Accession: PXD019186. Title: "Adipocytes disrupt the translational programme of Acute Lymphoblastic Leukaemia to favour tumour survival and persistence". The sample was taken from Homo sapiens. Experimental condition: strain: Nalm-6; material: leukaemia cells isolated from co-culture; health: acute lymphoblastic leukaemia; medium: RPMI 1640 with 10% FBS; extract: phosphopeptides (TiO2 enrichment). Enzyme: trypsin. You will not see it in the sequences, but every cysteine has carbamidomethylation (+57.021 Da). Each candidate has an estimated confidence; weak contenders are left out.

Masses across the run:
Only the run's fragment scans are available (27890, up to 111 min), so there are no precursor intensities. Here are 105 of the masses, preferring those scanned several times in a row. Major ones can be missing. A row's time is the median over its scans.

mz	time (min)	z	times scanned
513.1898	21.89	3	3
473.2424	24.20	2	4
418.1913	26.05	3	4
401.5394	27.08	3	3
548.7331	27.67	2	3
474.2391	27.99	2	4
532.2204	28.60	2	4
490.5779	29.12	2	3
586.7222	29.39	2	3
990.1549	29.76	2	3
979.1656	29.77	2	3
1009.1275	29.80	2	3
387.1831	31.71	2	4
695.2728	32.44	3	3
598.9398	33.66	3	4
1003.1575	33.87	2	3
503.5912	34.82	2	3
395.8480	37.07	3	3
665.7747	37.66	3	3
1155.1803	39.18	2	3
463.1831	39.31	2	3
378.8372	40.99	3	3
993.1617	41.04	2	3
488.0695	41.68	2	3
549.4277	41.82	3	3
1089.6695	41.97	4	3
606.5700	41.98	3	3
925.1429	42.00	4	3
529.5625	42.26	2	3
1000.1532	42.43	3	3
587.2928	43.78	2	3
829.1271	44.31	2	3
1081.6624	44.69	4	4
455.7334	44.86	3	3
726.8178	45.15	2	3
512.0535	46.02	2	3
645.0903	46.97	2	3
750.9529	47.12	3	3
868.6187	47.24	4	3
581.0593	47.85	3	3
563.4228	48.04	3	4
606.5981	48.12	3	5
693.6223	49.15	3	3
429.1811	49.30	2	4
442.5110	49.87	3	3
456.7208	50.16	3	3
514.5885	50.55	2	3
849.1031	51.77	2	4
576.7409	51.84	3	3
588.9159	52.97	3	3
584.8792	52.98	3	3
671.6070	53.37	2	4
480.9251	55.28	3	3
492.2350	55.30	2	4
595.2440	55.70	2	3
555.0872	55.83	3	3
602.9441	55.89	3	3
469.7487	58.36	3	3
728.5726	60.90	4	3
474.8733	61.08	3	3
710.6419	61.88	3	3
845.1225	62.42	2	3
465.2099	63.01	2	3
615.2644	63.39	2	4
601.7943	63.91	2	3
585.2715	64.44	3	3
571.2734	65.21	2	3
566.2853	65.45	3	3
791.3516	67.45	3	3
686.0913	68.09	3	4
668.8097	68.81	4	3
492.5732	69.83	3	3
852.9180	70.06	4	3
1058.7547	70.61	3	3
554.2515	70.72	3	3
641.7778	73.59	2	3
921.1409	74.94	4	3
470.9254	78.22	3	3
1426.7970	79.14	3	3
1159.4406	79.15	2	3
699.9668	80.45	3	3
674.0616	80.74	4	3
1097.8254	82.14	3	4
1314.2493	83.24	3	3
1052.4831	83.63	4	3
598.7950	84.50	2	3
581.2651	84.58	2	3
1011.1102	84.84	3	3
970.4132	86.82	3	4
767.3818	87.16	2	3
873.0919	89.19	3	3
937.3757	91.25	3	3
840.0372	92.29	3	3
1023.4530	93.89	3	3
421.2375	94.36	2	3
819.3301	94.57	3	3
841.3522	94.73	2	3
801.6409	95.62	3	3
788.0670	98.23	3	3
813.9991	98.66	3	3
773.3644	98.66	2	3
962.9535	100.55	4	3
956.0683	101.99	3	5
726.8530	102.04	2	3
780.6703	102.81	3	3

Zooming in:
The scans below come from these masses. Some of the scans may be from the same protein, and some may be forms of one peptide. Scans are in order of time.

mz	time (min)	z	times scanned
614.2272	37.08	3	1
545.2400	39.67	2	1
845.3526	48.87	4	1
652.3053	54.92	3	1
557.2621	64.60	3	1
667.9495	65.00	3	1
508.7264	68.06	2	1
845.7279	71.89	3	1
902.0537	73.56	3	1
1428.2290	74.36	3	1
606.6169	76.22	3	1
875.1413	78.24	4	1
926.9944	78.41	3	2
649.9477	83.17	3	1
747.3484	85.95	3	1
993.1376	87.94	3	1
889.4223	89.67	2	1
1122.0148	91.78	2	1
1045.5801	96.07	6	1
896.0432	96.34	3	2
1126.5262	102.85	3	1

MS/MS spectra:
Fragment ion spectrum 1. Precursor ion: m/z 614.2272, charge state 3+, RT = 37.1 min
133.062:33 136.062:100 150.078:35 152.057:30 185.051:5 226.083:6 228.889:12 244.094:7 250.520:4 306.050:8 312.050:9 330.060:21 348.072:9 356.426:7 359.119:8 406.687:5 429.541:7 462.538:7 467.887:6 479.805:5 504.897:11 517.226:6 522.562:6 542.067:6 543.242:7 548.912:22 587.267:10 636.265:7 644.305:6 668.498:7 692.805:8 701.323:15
First choice: DQDLAS(+79.97)CDRDRS(+79.97)SR
Probability correct: 0.45
Competing matches: DQDLAS(+79.97)CDRDRSS(+79.97)R - 0.30; DQDLASCDRDRS(+79.97)S(+79.97)R - 0.10
Positional isomers that this scan does not fully resolve.
Peak labels for the leading candidate:
133.062 33 unknown
136.062 100 unknown
150.078 35 unknown
152.057 30 unknown
185.051 5 unknown
226.083 6 b2-H2O
228.889 12 unknown
244.094 7 b2
250.520 4 unknown
306.050 8 unknown
312.050 9 unknown
330.060 21 unknown
348.072 9 unknown
356.426 7 unknown
359.119 8 b3
406.687 5 unknown
429.541 7 unknown
462.538 7 unknown
467.887 6 unknown
479.805 5 unknown
504.897 11 unknown
517.226 6 y8-H3PO4 2+
522.562 6 unknown
542.067 6 unknown
543.242 7 b5
548.912 22 unknown
587.267 10 unknown
636.265 7 unknown
644.305 6 unknown
668.498 7 unknown
692.805 8 y11-H3PO4 2+
701.323 15 unknown

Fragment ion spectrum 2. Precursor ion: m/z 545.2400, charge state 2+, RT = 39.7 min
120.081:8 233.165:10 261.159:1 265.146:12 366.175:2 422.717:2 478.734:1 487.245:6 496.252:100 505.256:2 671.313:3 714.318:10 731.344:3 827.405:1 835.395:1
First choice: FISDRES(+79.97)R
Probability correct: 0.85
Competing matches: none found
Peak labels:
120.081 8 Imm-F
233.165 10 a2
261.159 1 b2
265.146 12 y4-H3PO4 2+
366.175 2 b6-NH3 2+
422.717 2 y7-H3PO4 2+
478.734 1 unknown
487.245 6 unknown
496.252 100 precursor-H3PO4 2+
505.256 2 unknown
671.313 3 unknown
714.318 10 unknown
731.344 3 b6-NH3
827.405 1 unknown
835.395 1 unknown

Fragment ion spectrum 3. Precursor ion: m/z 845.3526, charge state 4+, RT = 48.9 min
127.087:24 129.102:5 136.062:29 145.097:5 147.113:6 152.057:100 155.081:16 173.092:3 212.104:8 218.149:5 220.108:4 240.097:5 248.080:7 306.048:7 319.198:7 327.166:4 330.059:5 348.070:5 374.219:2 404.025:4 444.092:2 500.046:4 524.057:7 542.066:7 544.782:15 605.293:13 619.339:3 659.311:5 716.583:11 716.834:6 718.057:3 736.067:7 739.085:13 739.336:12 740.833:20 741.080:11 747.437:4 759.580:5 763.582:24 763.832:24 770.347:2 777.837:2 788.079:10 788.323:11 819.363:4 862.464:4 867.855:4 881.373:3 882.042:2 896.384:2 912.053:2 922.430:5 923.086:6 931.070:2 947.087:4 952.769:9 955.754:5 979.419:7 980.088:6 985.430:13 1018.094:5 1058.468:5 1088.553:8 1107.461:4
First choice: ATGPPSQNSNIGTGRGS(+79.97)EGDCS(+79.97)PEDKNSVTAK
Probability correct: 0.45
Competing matches: ATGPPSQNSNIGT(+79.97)GRGSEGDCS(+79.97)PEDKNSVTAK - 0.25; ATGPPS(+79.97)QNSNIGTGRGSEGDCS(+79.97)PEDKNSVTAK - 0.10; ATGPPSQNS(+79.97)NIGTGRGSEGDCS(+79.97)PEDKNSVTAK - 0.05
Positional isomers that this scan does not fully resolve.
Peak labels for the leading candidate:
127.087 24 unknown
129.102 5 y1-H2O
136.062 29 unknown
145.097 5 a2
147.113 6 y1
152.057 100 unknown
155.081 16 b2-H2O
173.092 3 b2
212.104 8 b3-H2O
218.149 5 y2
220.108 4 unknown
240.097 5 unknown
248.080 7 unknown
306.048 7 unknown
319.198 7 y3
327.166 4 b4
330.059 5 unknown
348.070 5 unknown
374.219 2 y7 2+
404.025 4 unknown
444.092 2 unknown
500.046 4 unknown
524.057 7 unknown
542.066 7 unknown
544.782 15 y10 2+
605.293 13 unknown
619.339 3 y6
659.311 5 y12-H3PO4 2+
716.583 11 unknown
716.834 6 unknown
718.057 3 unknown
736.067 7 unknown
739.085 13 unknown
739.336 12 unknown
740.833 20 unknown
741.080 11 unknown
747.437 4 y7
759.580 5 unknown
763.582 24 unknown
763.832 24 unknown
770.347 2 unknown
777.837 2 unknown
788.079 10 y29 4+
788.323 11 y29 4+ isotope
819.363 4 unknown
862.464 4 y8
867.855 4 unknown
881.373 3 unknown
882.042 2 unknown
896.384 2 b18 2+
912.053 2 unknown
922.430 5 unknown
923.086 6 unknown
931.070 2 unknown
947.087 4 unknown
952.769 9 unknown
955.754 5 unknown
979.419 7 unknown
980.088 6 unknown
985.430 13 unknown
1018.094 5 unknown
1058.468 5 unknown
1088.553 8 y10
1107.461 4 y21-H3PO4 2+

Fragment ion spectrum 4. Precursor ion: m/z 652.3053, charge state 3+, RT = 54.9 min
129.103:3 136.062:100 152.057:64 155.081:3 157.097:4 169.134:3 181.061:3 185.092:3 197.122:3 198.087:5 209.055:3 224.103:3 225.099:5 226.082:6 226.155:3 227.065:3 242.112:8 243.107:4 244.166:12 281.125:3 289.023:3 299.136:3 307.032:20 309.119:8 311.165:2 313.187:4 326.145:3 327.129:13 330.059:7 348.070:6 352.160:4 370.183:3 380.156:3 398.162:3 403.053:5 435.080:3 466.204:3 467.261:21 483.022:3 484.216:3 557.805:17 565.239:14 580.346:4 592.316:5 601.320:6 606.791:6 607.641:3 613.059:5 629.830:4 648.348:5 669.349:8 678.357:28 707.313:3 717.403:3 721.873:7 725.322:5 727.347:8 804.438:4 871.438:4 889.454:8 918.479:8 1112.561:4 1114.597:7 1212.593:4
First choice: QNTASPGSPVNSHLPGS(+79.97)PK
Probability correct: 0.99
Competing matches: none found
Peak labels:
129.103 3 y1-H2O
136.062 100 unknown
152.057 64 unknown
155.081 3 unknown
157.097 4 y3-H3PO4 2+
169.134 3 unknown
181.061 3 unknown
185.092 3 unknown
197.122 3 unknown
198.087 5 unknown
209.055 3 unknown
224.103 3 internal-SPG-H2O
225.099 5 b2-H2O
226.082 6 b2-NH3
226.155 3 y2-H2O
227.065 3 unknown
242.112 8 internal-SPG
243.107 4 b2
244.166 12 y2
281.125 3 unknown
289.023 3 unknown
299.136 3 unknown
307.032 20 unknown
309.119 8 unknown
311.165 2 unknown
313.187 4 y3-H3PO4
326.145 3 b3-H2O
327.129 13 b3-NH3
330.059 7 unknown
348.070 6 unknown
352.160 4 unknown
370.183 3 unknown
380.156 3 unknown
398.162 3 b4-NH3
403.053 5 unknown
435.080 3 unknown
466.204 3 unknown
467.261 21 y5-H3PO4
483.022 3 unknown
484.216 3 b5-H2O
557.805 17 y11-H3PO4 2+
565.239 14 y5
580.346 4 y6-H3PO4
592.316 5 unknown
601.320 6 y12-H3PO4 2+
606.791 6 y11 2+
607.641 3 unknown
613.059 5 unknown
629.830 4 y13-H3PO4 2+
648.348 5 internal-PVNSHL
669.349 8 unknown
678.357 28 y14-H3PO4 2+
707.313 3 unknown
717.403 3 y7-H3PO4
721.873 7 y15-H3PO4 2+
725.322 5 b8-H2O
727.347 8 y14 2+
804.438 4 y8-H3PO4
871.438 4 unknown
889.454 8 unknown
918.479 8 y9-H3PO4
1112.561 4 unknown
1114.597 7 y11-H3PO4
1212.593 4 y11

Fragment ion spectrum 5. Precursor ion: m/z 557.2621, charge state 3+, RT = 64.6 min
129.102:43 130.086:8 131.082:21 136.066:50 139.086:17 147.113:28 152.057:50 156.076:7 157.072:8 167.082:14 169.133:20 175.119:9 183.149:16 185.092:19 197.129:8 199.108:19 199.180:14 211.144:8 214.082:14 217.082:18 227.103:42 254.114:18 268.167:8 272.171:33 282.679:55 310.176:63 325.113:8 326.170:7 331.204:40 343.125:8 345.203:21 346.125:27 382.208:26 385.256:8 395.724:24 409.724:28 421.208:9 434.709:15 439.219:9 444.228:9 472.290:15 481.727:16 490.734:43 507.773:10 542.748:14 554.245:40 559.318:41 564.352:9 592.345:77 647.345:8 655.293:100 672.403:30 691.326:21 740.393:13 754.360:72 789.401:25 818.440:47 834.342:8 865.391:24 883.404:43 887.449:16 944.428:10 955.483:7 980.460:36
First choice: S(+79.97)PSKPLPEVTDEYK
Probability correct: 0.80
Competing matches: SPS(+79.97)KPLPEVTDEYK - 0.20
Positional isomers that this scan does not fully resolve.
Peak labels for the leading candidate:
129.102 43 y1-H2O
130.086 8 y1-NH3
131.082 21 unknown
136.066 50 unknown
139.086 17 unknown
147.113 28 y1
152.057 50 unknown
156.076 7 unknown
157.072 8 unknown
167.082 14 b2-H3PO4
169.133 20 unknown
175.119 9 unknown
183.149 16 internal-PL-CO
185.092 19 internal-PS
197.129 8 unknown
199.108 19 internal-PE-CO
199.180 14 unknown
211.144 8 internal-PL
214.082 14 unknown
217.082 18 internal-TD
227.103 42 internal-PE
254.114 18 b3-H3PO4
268.167 8 unknown
272.171 33 unknown
282.679 55 unknown
310.176 63 y2
325.113 8 unknown
326.170 7 internal-PEV
331.204 40 unknown
343.125 8 unknown
345.203 21 b7-H3PO4 2+
346.125 27 internal-TDE
382.208 26 b4-H3PO4
385.256 8 unknown
395.724 24 unknown
409.724 28 b8-H3PO4 2+
421.208 9 y3-H2O
434.709 15 unknown
439.219 9 y3
444.228 9 unknown
472.290 15 unknown
481.727 16 y8-H2O 2+
490.734 43 y8 2+
507.773 10 unknown
542.748 14 unknown
554.245 40 y4
559.318 41 unknown
564.352 9 unknown
592.345 77 b6-H3PO4
647.345 8 unknown
655.293 100 y5
672.403 30 unknown
691.326 21 unknown
740.393 13 unknown
754.360 72 y6
789.401 25 unknown
818.440 47 b8-H3PO4
834.342 8 unknown
865.391 24 y7-H2O
883.404 43 y7
887.449 16 unknown
944.428 10 unknown
955.483 7 unknown
980.460 36 y8

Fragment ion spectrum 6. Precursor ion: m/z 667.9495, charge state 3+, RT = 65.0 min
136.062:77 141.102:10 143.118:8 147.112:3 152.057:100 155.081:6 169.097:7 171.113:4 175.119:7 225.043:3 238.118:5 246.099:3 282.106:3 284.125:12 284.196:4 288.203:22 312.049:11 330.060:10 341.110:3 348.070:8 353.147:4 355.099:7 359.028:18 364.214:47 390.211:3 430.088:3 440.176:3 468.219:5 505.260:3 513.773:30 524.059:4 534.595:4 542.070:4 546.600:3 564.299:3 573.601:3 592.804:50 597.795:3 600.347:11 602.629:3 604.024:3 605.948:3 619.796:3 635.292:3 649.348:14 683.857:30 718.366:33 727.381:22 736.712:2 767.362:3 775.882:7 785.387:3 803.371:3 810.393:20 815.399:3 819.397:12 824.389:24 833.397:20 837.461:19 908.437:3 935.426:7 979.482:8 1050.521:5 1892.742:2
First choice: APS(+79.97)DSS(+79.97)LGTPSDGRPELR
Probability correct: 0.80
Competing matches: APSDS(+79.97)S(+79.97)LGTPSDGRPELR - 0.20
Positional isomers that this scan does not fully resolve.
Peak labels for the leading candidate:
136.062 77 unknown
141.102 10 a2
143.118 8 unknown
147.112 3 unknown
152.057 100 unknown
155.081 6 unknown
169.097 7 b2
171.113 4 unknown
175.119 7 y1
225.043 3 unknown
238.118 5 b3-H3PO4
246.099 3 unknown
282.106 3 unknown
284.125 12 unknown
284.196 4 unknown
288.203 22 y2
312.049 11 unknown
330.060 10 unknown
341.110 3 unknown
348.070 8 unknown
353.147 4 b4-H3PO4
355.099 7 unknown
359.028 18 unknown
364.214 47 y6 2+
390.211 3 unknown
430.088 3 unknown
440.176 3 b5-H3PO4
468.219 5 unknown
505.260 3 y9-NH3 2+
513.773 30 y9 2+
524.059 4 unknown
534.595 4 unknown
542.070 4 unknown
546.600 3 unknown
564.299 3 y10 2+
573.601 3 unknown
592.804 50 y11 2+
597.795 3 unknown
600.347 11 unknown
602.629 3 unknown
604.024 3 unknown
605.948 3 unknown
619.796 3 unknown
635.292 3 precursor-H3PO4 3+
649.348 14 y12 2+
683.857 30 y13-H3PO4 2+
718.366 33 unknown
727.381 22 unknown
736.712 2 unknown
767.362 3 y14-H2O 2+
775.882 7 unknown
785.387 3 unknown
803.371 3 unknown
810.393 20 unknown
815.399 3 unknown
819.397 12 unknown
824.389 24 unknown
833.397 20 unknown
837.461 19 unknown
908.437 3 unknown
935.426 7 unknown
979.482 8 unknown
1050.521 5 unknown
1892.742 2 unknown

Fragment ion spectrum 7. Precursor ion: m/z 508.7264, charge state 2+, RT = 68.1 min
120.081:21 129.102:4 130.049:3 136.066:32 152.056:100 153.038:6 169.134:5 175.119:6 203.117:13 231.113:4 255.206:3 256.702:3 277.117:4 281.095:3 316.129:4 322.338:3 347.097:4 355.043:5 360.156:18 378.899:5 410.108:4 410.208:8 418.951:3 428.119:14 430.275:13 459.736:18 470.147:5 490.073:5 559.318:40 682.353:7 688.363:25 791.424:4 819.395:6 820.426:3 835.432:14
First choice: T(+79.97)FEEALAR
Probability correct: 0.99
Competing matches: none found
Peak labels:
120.081 21 Imm-F
129.102 4 unknown
130.049 3 unknown
136.066 32 unknown
152.056 100 unknown
153.038 6 unknown
169.134 5 unknown
175.119 6 y1
203.117 13 unknown
231.113 4 b2-H3PO4
255.206 3 unknown
256.702 3 unknown
277.117 4 unknown
281.095 3 unknown
316.129 4 unknown
322.338 3 unknown
347.097 4 unknown
355.043 5 unknown
360.156 18 b3-H3PO4
378.899 5 unknown
410.108 4 unknown
410.208 8 unknown
418.951 3 unknown
428.119 14 unknown
430.275 13 y4
459.736 18 precursor-H3PO4 2+
470.147 5 unknown
490.073 5 unknown
559.318 40 y5
682.353 7 unknown
688.363 25 y6
791.424 4 unknown
819.395 6 unknown
820.426 3 unknown
835.432 14 y7

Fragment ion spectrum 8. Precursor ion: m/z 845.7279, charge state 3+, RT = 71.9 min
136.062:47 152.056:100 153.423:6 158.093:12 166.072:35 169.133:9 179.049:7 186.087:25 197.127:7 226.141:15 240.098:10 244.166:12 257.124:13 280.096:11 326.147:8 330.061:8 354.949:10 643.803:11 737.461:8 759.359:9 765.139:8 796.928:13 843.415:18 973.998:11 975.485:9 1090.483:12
First choice: NAASFPLRS(+79.97)PQPVCSPAGSEGTPK
Probability correct: 0.85
Competing matches: none found
Peak labels:
136.062 47 unknown
152.056 100 unknown
153.423 6 unknown
158.093 12 a2
166.072 35 unknown
169.133 9 unknown
179.049 7 unknown
186.087 25 b2
197.127 7 unknown
226.141 15 unknown
240.098 10 b3-NH3
244.166 12 y2
257.124 13 b3
280.096 11 unknown
326.147 8 b4-H2O
330.061 8 unknown
354.949 10 unknown
643.803 11 y13 2+
737.461 8 unknown
759.359 9 internal-PLRS(+79.97)PQ
765.139 8 unknown
796.928 13 unknown
843.415 18 y9
973.998 11 y19-H3PO4 2+
975.485 9 unknown
1090.483 12 y11

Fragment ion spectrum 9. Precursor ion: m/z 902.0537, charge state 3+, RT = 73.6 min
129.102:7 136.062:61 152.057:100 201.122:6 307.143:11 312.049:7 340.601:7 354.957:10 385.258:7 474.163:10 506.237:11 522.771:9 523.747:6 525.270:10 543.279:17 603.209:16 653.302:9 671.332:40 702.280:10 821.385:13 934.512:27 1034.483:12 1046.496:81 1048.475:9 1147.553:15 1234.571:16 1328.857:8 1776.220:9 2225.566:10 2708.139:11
First choice: ISS(+79.97)SSVQPCSEEVSTPQDSLAQCK
Probability correct: 0.30
Competing matches: ISSS(+79.97)SVQPCSEEVSTPQDSLAQCK - 0.25; ISSSS(+79.97)VQPCSEEVSTPQDSLAQCK - 0.25
Positional isomers that this scan does not fully resolve.
Peak labels for the leading candidate:
129.102 7 y1-H2O
136.062 61 unknown
152.057 100 unknown
201.122 6 b2
307.143 11 y2
312.049 7 unknown
340.601 7 unknown
354.957 10 unknown
385.258 7 unknown
474.163 10 internal-PCSE
506.237 11 y4
522.771 9 unknown
523.747 6 y9 2+
525.270 10 unknown
543.279 17 b6-H3PO4
603.209 16 internal-PCSEE
653.302 9 unknown
671.332 40 b7-H3PO4
702.280 10 internal-PCSEEV
821.385 13 y7
934.512 27 unknown
1034.483 12 unknown
1046.496 81 y9
1048.475 9 unknown
1147.553 15 y10
1234.571 16 y11
1328.857 8 unknown
1776.220 9 unknown
2225.566 10 unknown
2708.139 11 unknown

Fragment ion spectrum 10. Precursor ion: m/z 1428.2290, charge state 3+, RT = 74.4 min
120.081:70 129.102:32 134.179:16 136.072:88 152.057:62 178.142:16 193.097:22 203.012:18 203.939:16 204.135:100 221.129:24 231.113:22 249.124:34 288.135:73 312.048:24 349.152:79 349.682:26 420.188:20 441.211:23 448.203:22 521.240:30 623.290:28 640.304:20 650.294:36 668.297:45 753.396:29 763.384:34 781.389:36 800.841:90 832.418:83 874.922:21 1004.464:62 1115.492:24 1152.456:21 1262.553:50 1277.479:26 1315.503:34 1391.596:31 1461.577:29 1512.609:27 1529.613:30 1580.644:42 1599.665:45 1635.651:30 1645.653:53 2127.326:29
First choice: FTGYQAIQQQSSSET(+79.97)EGEGGNTADAS(+79.97)SEEEGDRVEEDGK
Probability correct: 0.10
Competing matches: FTGYQAIQQQSSSETEGEGGNT(+79.97)ADAS(+79.97)SEEEGDRVEEDGK - 0.10; FTGYQAIQQQSSSETEGEGGNTADAS(+79.97)S(+79.97)EEEGDRVEEDGK - 0.10; FTGYQAIQQQSSSET(+79.97)EGEGGNT(+79.97)ADASSEEEGDRVEEDGK - 0.10
Positional isomers that this scan does not fully resolve.
Peak labels for the leading candidate:
120.081 70 Imm-F
129.102 32 y1-H2O
134.179 16 unknown
136.072 88 unknown
152.057 62 unknown
178.142 16 unknown
193.097 22 unknown
203.012 18 unknown
203.939 16 unknown
204.135 100 y2
221.129 24 a2
231.113 22 b2-H2O
249.124 34 b2
288.135 73 b3-H2O
312.048 24 unknown
349.152 79 internal-GYQ
349.682 26 unknown
420.188 20 internal-GYQA
441.211 23 unknown
448.203 22 y4
521.240 30 unknown
623.290 28 unknown
640.304 20 unknown
650.294 36 b6-H2O
668.297 45 unknown
753.396 29 a7
763.384 34 b7-H2O
781.389 36 b7
800.841 90 unknown
832.418 83 y7
874.922 21 unknown
1004.464 62 y9
1115.492 24 y10-H2O
1152.456 21 unknown
1262.553 50 y11
1277.479 26 unknown
1315.503 34 y25-H3PO4 2+
1391.596 31 y12
1461.577 29 unknown
1512.609 27 unknown
1529.613 30 unknown
1580.644 42 unknown
1599.665 45 unknown
1635.651 30 unknown
1645.653 53 unknown
2127.326 29 unknown

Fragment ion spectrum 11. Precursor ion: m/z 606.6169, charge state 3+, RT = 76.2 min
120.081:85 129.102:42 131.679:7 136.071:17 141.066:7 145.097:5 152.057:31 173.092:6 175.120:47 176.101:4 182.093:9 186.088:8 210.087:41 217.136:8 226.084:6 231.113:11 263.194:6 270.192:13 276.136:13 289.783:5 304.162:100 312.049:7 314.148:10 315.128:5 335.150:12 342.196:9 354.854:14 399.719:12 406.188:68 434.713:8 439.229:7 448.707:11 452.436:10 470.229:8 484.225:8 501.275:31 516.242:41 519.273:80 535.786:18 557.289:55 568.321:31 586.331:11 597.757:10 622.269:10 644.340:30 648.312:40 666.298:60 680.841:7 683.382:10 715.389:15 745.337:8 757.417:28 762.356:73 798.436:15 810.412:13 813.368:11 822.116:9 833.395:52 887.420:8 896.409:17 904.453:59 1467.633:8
First choice: RLS(+79.97)TQFTAANELACR
Probability correct: 0.70
Competing matches: RLST(+79.97)QFTAANELACR - 0.25
Positional isomers that this scan does not fully resolve.
Peak labels for the leading candidate:
120.081 85 Imm-F
129.102 42 unknown
131.679 7 unknown
136.071 17 unknown
141.066 7 unknown
145.097 5 internal-TA-CO
152.057 31 unknown
173.092 6 internal-TA
175.120 47 y1
176.101 4 unknown
182.093 9 unknown
186.088 8 internal-AN
210.087 41 unknown
217.136 8 unknown
226.084 6 unknown
231.113 11 unknown
263.194 6 unknown
270.192 13 b2
276.136 13 internal-QF
289.783 5 unknown
304.162 100 unknown
312.049 7 unknown
314.148 10 unknown
315.128 5 internal-ANE
335.150 12 y2
342.196 9 unknown
354.854 14 unknown
399.719 12 unknown
406.188 68 y3
434.713 8 unknown
439.229 7 unknown
448.707 11 b7-H2O 2+
452.436 10 unknown
470.229 8 unknown
484.225 8 b8-H2O 2+
501.275 31 unknown
516.242 41 unknown
519.273 80 y4
535.786 18 unknown
557.289 55 unknown
568.321 31 b5-H3PO4
586.331 11 unknown
597.757 10 unknown
622.269 10 unknown
644.340 30 unknown
648.312 40 y5
666.298 60 b5
680.841 7 unknown
683.382 10 unknown
715.389 15 b6-H3PO4
745.337 8 y6-NH3
757.417 28 unknown
762.356 73 y6
798.436 15 unknown
810.412 13 unknown
813.368 11 b6
822.116 9 unknown
833.395 52 y7
887.420 8 unknown
896.409 17 b7-H2O
904.453 59 unknown
1467.633 8 unknown

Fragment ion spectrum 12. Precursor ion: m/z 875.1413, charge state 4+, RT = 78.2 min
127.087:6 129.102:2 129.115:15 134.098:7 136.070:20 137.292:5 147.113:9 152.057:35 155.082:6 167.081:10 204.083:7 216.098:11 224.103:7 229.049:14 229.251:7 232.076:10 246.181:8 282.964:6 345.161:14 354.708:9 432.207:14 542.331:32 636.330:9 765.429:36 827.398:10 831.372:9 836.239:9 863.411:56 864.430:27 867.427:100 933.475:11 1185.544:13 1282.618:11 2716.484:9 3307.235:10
First choice: SRPEAVSHPLNTVTEDMYTNGS(+79.97)PAPGS(+79.97)PAQVK
Probability correct: 0.50
Competing matches: SRPEAVSHPLNTVTEDMYT(+79.97)NGSPAPGS(+79.97)PAQVK - 0.05
Positional isomers that this scan does not fully resolve.
Peak labels for the leading candidate:
127.087 6 internal-PG-CO
129.102 2 y1-H2O
129.115 15 Imm-R
134.098 7 unknown
136.070 20 unknown
137.292 5 unknown
147.113 9 y1
152.057 35 unknown
155.082 6 internal-PG
167.081 10 unknown
204.083 7 unknown
216.098 11 internal-NT
224.103 7 unknown
229.049 14 unknown
229.251 7 unknown
232.076 10 unknown
246.181 8 y2
282.964 6 unknown
345.161 14 unknown
354.708 9 unknown
432.207 14 y8 2+
542.331 32 y5
636.330 9 b12-H2O 2+
765.429 36 y8-H3PO4
827.398 10 unknown
831.372 9 unknown
836.239 9 unknown
863.411 56 y8
864.430 27 b8
867.427 100 b16 2+
933.475 11 unknown
1185.544 13 unknown
1282.618 11 unknown
2716.484 9 unknown
3307.235 10 unknown

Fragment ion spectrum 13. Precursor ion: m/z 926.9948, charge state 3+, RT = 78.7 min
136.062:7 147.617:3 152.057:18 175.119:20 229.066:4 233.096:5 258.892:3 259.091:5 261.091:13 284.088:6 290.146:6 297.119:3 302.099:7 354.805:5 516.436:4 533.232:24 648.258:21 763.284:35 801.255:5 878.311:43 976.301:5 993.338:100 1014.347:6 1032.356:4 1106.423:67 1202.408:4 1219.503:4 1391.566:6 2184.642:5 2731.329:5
First choice: MES(+79.97)EGGADDSAEEGDLLDDDDNEDR
Probability correct: 0.50
Competing matches: MESEGGADDS(+79.97)AEEGDLLDDDDNEDR - 0.45
Positional isomers that this scan does not fully resolve.
Peak labels for the leading candidate:
136.062 7 unknown
147.617 3 unknown
152.057 18 unknown
175.119 20 y1
229.066 4 unknown
233.096 5 a2
258.892 3 unknown
259.091 5 internal-EE
261.091 13 b2
284.088 6 unknown
290.146 6 y2
297.119 3 unknown
302.099 7 internal-ADD
354.805 5 unknown
516.436 4 unknown
533.232 24 y4
648.258 21 y5
763.284 35 y6
801.255 5 unknown
878.311 43 y7
976.301 5 unknown
993.338 100 y8
1014.347 6 unknown
1032.356 4 b11-H3PO4
1106.423 67 y9
1202.408 4 unknown
1219.503 4 y10
1391.566 6 y12
2184.642 5 unknown
2731.329 5 unknown

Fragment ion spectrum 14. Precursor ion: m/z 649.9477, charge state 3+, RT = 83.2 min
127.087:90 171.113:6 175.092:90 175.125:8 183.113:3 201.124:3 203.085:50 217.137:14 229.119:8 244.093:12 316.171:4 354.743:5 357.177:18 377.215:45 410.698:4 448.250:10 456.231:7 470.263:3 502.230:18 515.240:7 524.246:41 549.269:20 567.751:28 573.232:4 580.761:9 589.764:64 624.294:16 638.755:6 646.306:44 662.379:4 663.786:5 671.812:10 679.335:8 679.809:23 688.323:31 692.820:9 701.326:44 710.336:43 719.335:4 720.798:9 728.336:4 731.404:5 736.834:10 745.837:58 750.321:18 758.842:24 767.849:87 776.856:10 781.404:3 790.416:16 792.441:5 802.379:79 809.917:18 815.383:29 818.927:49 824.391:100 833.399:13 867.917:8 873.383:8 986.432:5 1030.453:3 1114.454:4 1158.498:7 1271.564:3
First choice: AMLDQLMGTS(+79.97)RDGDTTR
Probability correct: 0.65
Competing matches: AMLDQLMGT(+79.97)SRDGDTTR - 0.35
Positional isomers that this scan does not fully resolve.
Peak labels for the leading candidate:
127.087 90 unknown
171.113 6 unknown
175.092 90 a2
175.125 8 unknown
183.113 3 unknown
201.124 3 internal-LD-CO
203.085 50 b2
217.137 14 unknown
229.119 8 internal-LD
244.093 12 internal-DQ
316.171 4 b3
354.743 5 unknown
357.177 18 internal-LDQ
377.215 45 y3
410.698 4 y7 2+
448.250 10 unknown
456.231 7 unknown
470.263 3 internal-LDQL
502.230 18 unknown
515.240 7 unknown
524.246 41 y10-H3PO4 2+
549.269 20 y5
567.751 28 unknown
573.232 4 y10 2+
580.761 9 unknown
589.764 64 y11-H3PO4 2+
624.294 16 unknown
638.755 6 y11 2+
646.306 44 y12-H3PO4 2+
662.379 4 unknown
663.786 5 unknown
671.812 10 unknown
679.335 8 unknown
679.809 23 b13-H3PO4 2+
688.323 31 unknown
692.820 9 unknown
701.326 44 unknown
710.336 43 y13-H3PO4 2+
719.335 4 unknown
720.798 9 unknown
728.336 4 unknown
731.404 5 unknown
736.834 10 unknown
745.837 58 unknown
750.321 18 y13-H2O 2+
758.842 24 unknown
767.849 87 y14-H3PO4 2+
776.856 10 unknown
781.404 3 unknown
790.416 16 unknown
792.441 5 unknown
802.379 79 y7-H2O
809.917 18 unknown
815.383 29 unknown
818.927 49 unknown
824.391 100 y15-H3PO4 2+
833.399 13 unknown
867.917 8 unknown
873.383 8 y15 2+
986.432 5 unknown
1030.453 3 unknown
1114.454 4 unknown
1158.498 7 unknown
1271.564 3 unknown

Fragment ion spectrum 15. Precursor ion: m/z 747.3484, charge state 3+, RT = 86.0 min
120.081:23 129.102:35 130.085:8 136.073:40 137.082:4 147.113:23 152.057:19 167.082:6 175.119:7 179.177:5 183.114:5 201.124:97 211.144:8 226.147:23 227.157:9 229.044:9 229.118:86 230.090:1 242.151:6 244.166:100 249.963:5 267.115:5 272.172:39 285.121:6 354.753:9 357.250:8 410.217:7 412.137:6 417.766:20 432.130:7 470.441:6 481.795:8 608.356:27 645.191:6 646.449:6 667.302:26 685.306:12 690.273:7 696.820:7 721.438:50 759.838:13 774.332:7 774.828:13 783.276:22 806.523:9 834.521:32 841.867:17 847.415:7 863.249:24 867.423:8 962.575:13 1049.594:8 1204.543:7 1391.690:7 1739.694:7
First choice: GSRPPLILQSQS(+79.97)LPCSS(+79.97)PR
Probability correct: 0.65
Competing matches: GSRPPLILQSQS(+79.97)LPCS(+79.97)SPR - 0.10; GSRPPLILQSQSLPCS(+79.97)S(+79.97)PR - 0.05
Positional isomers that this scan does not fully resolve.
Peak labels for the leading candidate:
120.081 23 unknown
129.102 35 unknown
130.085 8 unknown
136.073 40 unknown
137.082 4 unknown
147.113 23 unknown
152.057 19 unknown
167.082 6 unknown
175.119 7 y1
179.177 5 unknown
183.114 5 unknown
201.124 97 unknown
211.144 8 unknown
226.147 23 unknown
227.157 9 unknown
229.044 9 unknown
229.118 86 unknown
230.090 1 unknown
242.151 6 unknown
244.166 100 unknown
249.963 5 unknown
267.115 5 unknown
272.172 39 y2
285.121 6 unknown
354.753 9 unknown
357.250 8 unknown
410.217 7 unknown
412.137 6 unknown
417.766 20 b8 2+
432.130 7 unknown
470.441 6 unknown
481.795 8 b9 2+
608.356 27 b6
645.191 6 unknown
646.449 6 unknown
667.302 26 unknown
685.306 12 y6-H3PO4
690.273 7 unknown
696.820 7 unknown
721.438 50 b7
759.838 13 unknown
774.332 7 unknown
774.828 13 unknown
783.276 22 y6
806.523 9 a8
834.521 32 b8
841.867 17 unknown
847.415 7 unknown
863.249 24 unknown
867.423 8 unknown
962.575 13 b9
1049.594 8 b10
1204.543 7 unknown
1391.690 7 unknown
1739.694 7 unknown

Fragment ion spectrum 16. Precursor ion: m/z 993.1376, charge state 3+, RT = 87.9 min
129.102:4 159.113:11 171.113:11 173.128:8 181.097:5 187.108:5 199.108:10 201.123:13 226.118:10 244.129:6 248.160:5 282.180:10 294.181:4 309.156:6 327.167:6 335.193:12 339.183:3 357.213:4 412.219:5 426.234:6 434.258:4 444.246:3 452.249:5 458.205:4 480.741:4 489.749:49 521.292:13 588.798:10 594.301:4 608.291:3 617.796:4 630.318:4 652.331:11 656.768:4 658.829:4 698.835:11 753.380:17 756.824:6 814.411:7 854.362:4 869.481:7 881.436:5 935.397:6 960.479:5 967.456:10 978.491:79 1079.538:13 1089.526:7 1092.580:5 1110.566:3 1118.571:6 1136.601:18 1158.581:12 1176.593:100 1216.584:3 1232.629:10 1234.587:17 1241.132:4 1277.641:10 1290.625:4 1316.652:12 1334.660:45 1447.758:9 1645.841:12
First choice: LSVGSVTS(+79.97)RPST(+79.97)PTLGTPTPQTMSVSTK
Probability correct: 0.25
Competing matches: LSVGSVTS(+79.97)RPS(+79.97)TPTLGTPTPQTMSVSTK - 0.20; LSVGSVT(+79.97)SRPST(+79.97)PTLGTPTPQTMSVSTK - 0.20; LSVGSVT(+79.97)SRPS(+79.97)TPTLGTPTPQTMSVSTK - 0.15
Positional isomers that this scan does not fully resolve.
Peak labels for the leading candidate:
129.102 4 y1-H2O
159.113 11 internal-SV-CO
171.113 11 internal-LG
173.128 8 a2
181.097 5 internal-PT-H2O
187.108 5 internal-SV
199.108 10 internal-PT
201.123 13 b2
226.118 10 internal-PQ
244.129 6 internal-SVG
248.160 5 y2
282.180 10 b3-H2O
294.181 4 unknown
309.156 6 internal-TPQ-H2O
327.167 6 internal-TPQ
335.193 12 y3
339.183 3 unknown
357.213 4 b4
412.219 5 unknown
426.234 6 b5-H2O
434.258 4 y4
444.246 3 b5
452.249 5 unknown
458.205 4 internal-PQTM
480.741 4 y9-H2O 2+
489.749 49 y9 2+
521.292 13 y5
588.798 10 y11 2+
594.301 4 unknown
608.291 3 unknown
617.796 4 b12-H3PO4 2+
630.318 4 y12-H2O 2+
652.331 11 y6
656.768 4 unknown
658.829 4 y13-H2O 2+
698.835 11 unknown
753.380 17 y7
756.824 6 b14-H2O 2+
814.411 7 unknown
854.362 4 unknown
869.481 7 b9-H3PO4
881.436 5 y8
935.397 6 unknown
960.479 5 precursor-H3PO4 3+
967.456 10 b9
978.491 79 y9
1079.538 13 y10
1089.526 7 unknown
1092.580 5 unknown
1110.566 3 unknown
1118.571 6 unknown
1136.601 18 unknown
1158.581 12 y11-H2O
1176.593 100 y11
1216.584 3 unknown
1232.629 10 unknown
1234.587 17 b12-H3PO4
1241.132 4 unknown
1277.641 10 y12
1290.625 4 y25-H3PO4 2+
1316.652 12 y13-H2O
1334.660 45 y13
1447.758 9 y14
1645.841 12 y16

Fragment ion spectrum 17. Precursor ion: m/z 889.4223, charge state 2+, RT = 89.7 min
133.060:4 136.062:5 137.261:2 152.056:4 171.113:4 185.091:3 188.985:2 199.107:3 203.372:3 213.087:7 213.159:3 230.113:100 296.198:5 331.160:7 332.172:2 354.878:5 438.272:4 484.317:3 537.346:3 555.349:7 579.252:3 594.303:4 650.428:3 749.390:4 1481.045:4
First choice: IVTVAAISQDS(+79.97)NPATPN
Probability correct: 0.50
Competing matches: IVTVAAIS(+79.97)QDSNPATPN - 0.35
Positional isomers that this scan does not fully resolve.
Peak labels for the leading candidate:
133.060 4 y1
136.062 5 unknown
137.261 2 unknown
152.056 4 unknown
171.113 4 internal-VA
185.091 3 unknown
188.985 2 unknown
199.107 3 internal-TP
203.372 3 unknown
213.087 7 y2-NH3
213.159 3 b2
230.113 100 y2
296.198 5 b3-H2O
331.160 7 y3
332.172 2 unknown
354.878 5 unknown
438.272 4 unknown
484.317 3 unknown
537.346 3 unknown
555.349 7 b6
579.252 3 unknown
594.303 4 unknown
650.428 3 b7-H2O
749.390 4 unknown
1481.045 4 unknown

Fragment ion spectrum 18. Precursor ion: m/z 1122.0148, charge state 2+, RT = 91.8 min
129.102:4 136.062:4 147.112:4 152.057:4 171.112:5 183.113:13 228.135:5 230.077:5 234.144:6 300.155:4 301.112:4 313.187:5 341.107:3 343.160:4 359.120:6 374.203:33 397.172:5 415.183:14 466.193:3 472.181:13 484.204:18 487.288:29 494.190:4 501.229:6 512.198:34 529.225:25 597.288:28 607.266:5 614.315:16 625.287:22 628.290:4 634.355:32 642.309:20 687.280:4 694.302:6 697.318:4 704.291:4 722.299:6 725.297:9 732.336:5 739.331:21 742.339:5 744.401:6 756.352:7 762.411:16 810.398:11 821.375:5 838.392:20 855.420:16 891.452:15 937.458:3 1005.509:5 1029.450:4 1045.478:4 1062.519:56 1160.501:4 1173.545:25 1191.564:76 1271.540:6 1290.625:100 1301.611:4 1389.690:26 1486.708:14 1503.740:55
First choice: LGEDNINVVEGNEQFIS(+79.97)ASK
Probability correct: 0.90
Competing matches: LGEDNINVVEGNEQFISAS(+79.97)K - 0.05
Positional isomers that this scan does not fully resolve.
Peak labels for the leading candidate:
129.102 4 y1-H2O
136.062 4 unknown
147.112 4 y1
152.057 4 unknown
171.112 5 b2
183.113 13 unknown
228.135 5 internal-NI
230.077 5 internal-DN
234.144 6 y2
300.155 4 b3
301.112 4 internal-EGN
313.187 5 internal-NVV
341.107 3 internal-EDN-H2O
343.160 4 internal-DNI
359.120 6 internal-EDN
374.203 33 y4-H3PO4
397.172 5 b4-H2O
415.183 14 b4
466.193 3 unknown
472.181 13 y4
484.204 18 unknown
487.288 29 y5-H3PO4
494.190 4 unknown
501.229 6 a5
512.198 34 b5-NH3
529.225 25 b5
597.288 28 unknown
607.266 5 unknown
614.315 16 a6
625.287 22 b6-NH3
628.290 4 unknown
634.355 32 y6-H3PO4
642.309 20 b6
687.280 4 unknown
694.302 6 unknown
697.318 4 unknown
704.291 4 unknown
722.299 6 unknown
725.297 9 unknown
732.336 5 y6
739.331 21 b7-NH3
742.339 5 unknown
744.401 6 unknown
756.352 7 b7
762.411 16 y7-H3PO4
810.398 11 unknown
821.375 5 unknown
838.392 20 b8-NH3
855.420 16 b8
891.452 15 y8-H3PO4
937.458 3 b9-NH3
1005.509 5 y9-H3PO4
1029.450 4 unknown
1045.478 4 unknown
1062.519 56 y10-H3PO4
1160.501 4 y10
1173.545 25 unknown
1191.564 76 y11-H3PO4
1271.540 6 y11-H2O
1290.625 100 y12-H3PO4
1301.611 4 unknown
1389.690 26 y13-H3PO4
1486.708 14 unknown
1503.740 55 y14-H3PO4

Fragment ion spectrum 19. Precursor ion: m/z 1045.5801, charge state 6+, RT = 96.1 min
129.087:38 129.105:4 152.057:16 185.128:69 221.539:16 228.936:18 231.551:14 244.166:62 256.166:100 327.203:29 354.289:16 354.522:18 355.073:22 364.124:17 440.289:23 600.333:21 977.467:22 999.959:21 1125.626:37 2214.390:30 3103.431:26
First choice: none found

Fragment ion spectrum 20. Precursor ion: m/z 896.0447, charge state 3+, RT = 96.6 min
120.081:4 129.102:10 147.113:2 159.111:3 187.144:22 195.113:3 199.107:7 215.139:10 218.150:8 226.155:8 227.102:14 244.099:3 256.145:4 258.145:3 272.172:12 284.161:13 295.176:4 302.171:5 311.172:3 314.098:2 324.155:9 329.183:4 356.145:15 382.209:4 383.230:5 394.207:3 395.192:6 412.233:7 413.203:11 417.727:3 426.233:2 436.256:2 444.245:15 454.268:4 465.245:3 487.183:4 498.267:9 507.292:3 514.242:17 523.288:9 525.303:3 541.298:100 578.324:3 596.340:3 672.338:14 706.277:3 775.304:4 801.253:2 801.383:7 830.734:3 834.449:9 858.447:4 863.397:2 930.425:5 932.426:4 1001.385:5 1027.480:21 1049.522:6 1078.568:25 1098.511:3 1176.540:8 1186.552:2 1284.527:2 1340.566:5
First choice: TLSVAAAFNEDEDS(+79.97)EPEEMPPEAK
Probability correct: 0.85
Competing matches: none found
Peak labels:
120.081 4 Imm-F
129.102 10 y1-H2O
147.113 2 y1
159.111 3 unknown
187.144 22 a2
195.113 3 internal-PP
199.107 7 internal-EP-CO
215.139 10 b2
218.150 8 y2
226.155 8 unknown
227.102 14 internal-EP
244.099 3 unknown
256.145 4 unknown
258.145 3 internal-SVA
272.172 12 unknown
284.161 13 b3-H2O
295.176 4 unknown
302.171 5 b3
311.172 3 unknown
314.098 2 unknown
324.155 9 internal-PPE
329.183 4 y3-H2O
356.145 15 internal-EPE
382.209 4 unknown
383.230 5 b4-H2O
394.207 3 unknown
395.192 6 internal-PPEA
412.233 7 unknown
413.203 11 unknown
417.727 3 unknown
426.233 2 y4-H2O
436.256 2 unknown
444.245 15 y4
454.268 4 b5-H2O
465.245 3 unknown
487.183 4 internal-PEEM
498.267 9 unknown
507.292 3 unknown
514.242 17 y9 2+
523.288 9 y5-H2O
525.303 3 b6-H2O
541.298 100 y5
578.324 3 unknown
596.340 3 b7-H2O
672.338 14 y6
706.277 3 unknown
775.304 4 unknown
801.253 2 unknown
801.383 7 y7
830.734 3 unknown
834.449 9 unknown
858.447 4 unknown
863.397 2 unknown
930.425 5 y8
932.426 4 unknown
1001.385 5 unknown
1027.480 21 y9
1049.522 6 unknown
1078.568 25 unknown
1098.511 3 unknown
1176.540 8 unknown
1186.552 2 unknown
1284.527 2 y23-NH3 2+
1340.566 5 y12-H3PO4

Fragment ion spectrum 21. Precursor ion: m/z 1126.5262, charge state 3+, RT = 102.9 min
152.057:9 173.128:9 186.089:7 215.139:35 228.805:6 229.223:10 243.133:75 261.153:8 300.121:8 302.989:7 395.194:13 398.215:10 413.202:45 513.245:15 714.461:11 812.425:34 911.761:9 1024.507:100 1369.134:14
First choice: IETSIGQSTVIIDLTEDS(+79.97)NEQPDSLVDHNK
Probability correct: 0.15
Competing matches: IETSIGQS(+79.97)TVIIDLTEDSNEQPDSLVDHNK - 0.10; IETS(+79.97)IGQSTVIIDLTEDSNEQPDSLVDHNK - 0.10; IETSIGQSTVIIDLT(+79.97)EDSNEQPDSLVDHNK - 0.10
Positional isomers that this scan does not fully resolve.
Peak labels for the leading candidate:
152.057 9 unknown
173.128 9 unknown
186.089 7 internal-GQ
215.139 35 a2
228.805 6 unknown
229.223 10 unknown
243.133 75 b2
261.153 8 y2
300.121 8 internal-PDS
302.989 7 unknown
395.194 13 unknown
398.215 10 y3
413.202 45 b4-H2O
513.245 15 y4
714.461 11 unknown
812.425 34 y7
911.761 9 unknown
1024.507 100 y9
1369.134 14 unknown

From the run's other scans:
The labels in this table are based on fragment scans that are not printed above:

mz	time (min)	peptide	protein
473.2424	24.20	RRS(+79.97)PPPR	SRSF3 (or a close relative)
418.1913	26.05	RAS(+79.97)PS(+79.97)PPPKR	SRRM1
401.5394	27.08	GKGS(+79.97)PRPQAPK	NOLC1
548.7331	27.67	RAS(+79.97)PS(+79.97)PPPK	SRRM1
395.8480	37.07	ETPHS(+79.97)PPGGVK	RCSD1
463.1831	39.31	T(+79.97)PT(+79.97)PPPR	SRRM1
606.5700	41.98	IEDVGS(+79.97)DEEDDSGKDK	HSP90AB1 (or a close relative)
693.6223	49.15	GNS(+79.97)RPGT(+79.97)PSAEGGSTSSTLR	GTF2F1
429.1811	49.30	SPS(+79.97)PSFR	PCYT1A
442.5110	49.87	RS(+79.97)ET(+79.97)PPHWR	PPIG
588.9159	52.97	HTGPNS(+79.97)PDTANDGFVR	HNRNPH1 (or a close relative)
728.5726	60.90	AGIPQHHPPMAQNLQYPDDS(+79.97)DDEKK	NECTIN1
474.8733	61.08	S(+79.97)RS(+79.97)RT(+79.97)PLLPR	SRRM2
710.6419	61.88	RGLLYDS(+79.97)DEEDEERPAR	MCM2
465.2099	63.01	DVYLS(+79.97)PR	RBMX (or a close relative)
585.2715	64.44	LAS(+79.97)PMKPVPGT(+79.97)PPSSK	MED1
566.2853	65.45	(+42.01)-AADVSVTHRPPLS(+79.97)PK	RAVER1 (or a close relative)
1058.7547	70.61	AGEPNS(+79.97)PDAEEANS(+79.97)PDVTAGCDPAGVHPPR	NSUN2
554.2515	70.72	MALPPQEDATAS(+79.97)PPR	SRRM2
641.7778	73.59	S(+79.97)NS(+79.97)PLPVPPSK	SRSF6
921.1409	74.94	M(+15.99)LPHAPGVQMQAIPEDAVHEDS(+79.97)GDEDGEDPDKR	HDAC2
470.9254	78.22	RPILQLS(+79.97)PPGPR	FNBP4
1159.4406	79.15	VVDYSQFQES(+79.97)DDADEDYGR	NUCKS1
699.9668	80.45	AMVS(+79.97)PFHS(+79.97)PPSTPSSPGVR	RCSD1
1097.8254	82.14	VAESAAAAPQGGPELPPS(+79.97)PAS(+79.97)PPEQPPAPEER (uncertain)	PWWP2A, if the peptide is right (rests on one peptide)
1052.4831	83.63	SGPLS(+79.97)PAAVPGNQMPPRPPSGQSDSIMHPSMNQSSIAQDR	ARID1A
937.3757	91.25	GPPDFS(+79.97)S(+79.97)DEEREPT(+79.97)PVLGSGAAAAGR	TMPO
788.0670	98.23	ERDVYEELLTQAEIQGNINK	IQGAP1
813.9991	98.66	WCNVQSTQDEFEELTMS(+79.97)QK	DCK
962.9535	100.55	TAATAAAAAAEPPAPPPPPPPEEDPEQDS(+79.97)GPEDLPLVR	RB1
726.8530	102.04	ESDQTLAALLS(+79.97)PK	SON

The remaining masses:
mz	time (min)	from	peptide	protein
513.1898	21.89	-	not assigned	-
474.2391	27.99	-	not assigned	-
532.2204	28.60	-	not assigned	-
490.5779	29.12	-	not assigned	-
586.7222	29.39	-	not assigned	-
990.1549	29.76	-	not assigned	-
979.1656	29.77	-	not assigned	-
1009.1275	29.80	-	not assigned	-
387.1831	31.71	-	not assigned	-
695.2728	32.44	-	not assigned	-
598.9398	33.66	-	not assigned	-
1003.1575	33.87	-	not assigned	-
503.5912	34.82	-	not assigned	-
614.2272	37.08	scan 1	DQDLAS(+79.97)CDRDRS(+79.97)SR (site uncertain)	LUC7L2
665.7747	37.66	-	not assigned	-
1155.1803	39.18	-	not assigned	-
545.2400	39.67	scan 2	FISDRES(+79.97)R	SLC38A1
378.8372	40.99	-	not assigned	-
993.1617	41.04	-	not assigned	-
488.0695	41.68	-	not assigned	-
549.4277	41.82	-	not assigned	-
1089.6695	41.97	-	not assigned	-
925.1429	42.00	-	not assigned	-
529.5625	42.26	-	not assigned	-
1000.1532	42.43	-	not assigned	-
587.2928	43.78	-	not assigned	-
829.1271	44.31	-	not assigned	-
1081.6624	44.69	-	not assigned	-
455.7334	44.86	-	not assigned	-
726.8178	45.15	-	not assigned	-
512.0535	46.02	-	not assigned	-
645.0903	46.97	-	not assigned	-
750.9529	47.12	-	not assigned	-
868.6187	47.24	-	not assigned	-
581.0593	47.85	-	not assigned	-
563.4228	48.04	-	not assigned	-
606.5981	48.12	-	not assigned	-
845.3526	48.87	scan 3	ATGPPSQNSNIGTGRGS(+79.97)EGDCS(+79.97)PEDKNSVTAK (site uncertain)	GPATCH8
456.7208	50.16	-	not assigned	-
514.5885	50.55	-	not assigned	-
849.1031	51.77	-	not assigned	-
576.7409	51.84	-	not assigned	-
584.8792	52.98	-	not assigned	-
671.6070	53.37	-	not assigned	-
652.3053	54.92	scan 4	QNTASPGSPVNSHLPGS(+79.97)PK	PSD4
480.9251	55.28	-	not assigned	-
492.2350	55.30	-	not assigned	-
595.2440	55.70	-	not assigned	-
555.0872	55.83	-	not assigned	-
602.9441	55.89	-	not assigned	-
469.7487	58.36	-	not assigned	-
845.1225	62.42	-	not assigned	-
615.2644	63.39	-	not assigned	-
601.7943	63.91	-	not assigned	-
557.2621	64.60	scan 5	S(+79.97)PSKPLPEVTDEYK (site uncertain)	SSB
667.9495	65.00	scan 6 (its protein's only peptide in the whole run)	APS(+79.97)DSS(+79.97)LGTPSDGRPELR (site uncertain)	TRIP10 (rests on one peptide)
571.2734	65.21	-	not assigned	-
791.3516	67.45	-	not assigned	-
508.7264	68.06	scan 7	T(+79.97)FEEALAR	CHTF18
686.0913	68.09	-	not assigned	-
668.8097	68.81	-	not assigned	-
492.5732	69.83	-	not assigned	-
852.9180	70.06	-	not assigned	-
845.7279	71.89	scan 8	NAASFPLRS(+79.97)PQPVCSPAGSEGTPK	NIPBL
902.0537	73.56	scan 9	ISS(+79.97)SSVQPCSEEVSTPQDSLAQCK (site uncertain)	HELZ
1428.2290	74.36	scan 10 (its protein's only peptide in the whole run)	FTGYQAIQQQSSSET(+79.97)EGEGGNTADAS(+79.97)SEEEGDRVEEDGK (only a guess)	HDGFL3, if the peptide is right (rests on one peptide)
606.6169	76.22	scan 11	RLS(+79.97)TQFTAANELACR (site uncertain)	PLIN1
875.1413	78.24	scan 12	SRPEAVSHPLNTVTEDMYTNGS(+79.97)PAPGS(+79.97)PAQVK (uncertain)	MPP1, if the peptide is right
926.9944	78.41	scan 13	MES(+79.97)EGGADDSAEEGDLLDDDDNEDR (site uncertain)	HNRNPC
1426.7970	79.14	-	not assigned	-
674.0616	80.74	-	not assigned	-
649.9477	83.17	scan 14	AMLDQLMGTS(+79.97)RDGDTTR (site uncertain)	LUC7L2
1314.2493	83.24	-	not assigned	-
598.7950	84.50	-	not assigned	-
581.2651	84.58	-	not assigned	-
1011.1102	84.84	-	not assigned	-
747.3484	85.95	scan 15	GSRPPLILQSQS(+79.97)LPCSS(+79.97)PR (site uncertain)	NIPBL
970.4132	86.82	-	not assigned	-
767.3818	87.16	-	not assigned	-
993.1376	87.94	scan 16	LSVGSVTS(+79.97)RPST(+79.97)PTLGTPTPQTMSVSTK (only a guess)	TAF9, if the peptide is right
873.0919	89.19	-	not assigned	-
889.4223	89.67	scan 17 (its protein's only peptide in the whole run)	IVTVAAISQDS(+79.97)NPATPN (site uncertain)	SP4 (rests on one peptide)
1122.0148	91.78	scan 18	LGEDNINVVEGNEQFIS(+79.97)ASK (site uncertain)	PRSS1 of Bos taurus, a contaminant
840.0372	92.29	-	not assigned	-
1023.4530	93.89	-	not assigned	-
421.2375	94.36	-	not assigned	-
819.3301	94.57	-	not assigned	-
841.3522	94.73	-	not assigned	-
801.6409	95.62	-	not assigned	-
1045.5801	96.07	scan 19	not assigned	-
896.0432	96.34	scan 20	TLSVAAAFNEDEDS(+79.97)EPEEMPPEAK	PCNP
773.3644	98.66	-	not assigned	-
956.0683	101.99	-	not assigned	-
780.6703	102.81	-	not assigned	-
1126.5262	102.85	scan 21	IETSIGQSTVIIDLTEDS(+79.97)NEQPDSLVDHNK (only a guess)	CHAF1A, if the peptide is right

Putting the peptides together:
- Scans 1 and 14: 2 peptides of Putative RNA-binding protein Luc7-like 2 (LUC7L2, Q9Y383). These scans cover residues 9-25 and 342-355 of its 392 residues.
- Scans 8 and 15: 2 peptides of Nipped-B-like protein (NIPBL, Q6KC79). These scans cover residues 266-308 of its 2804 residues.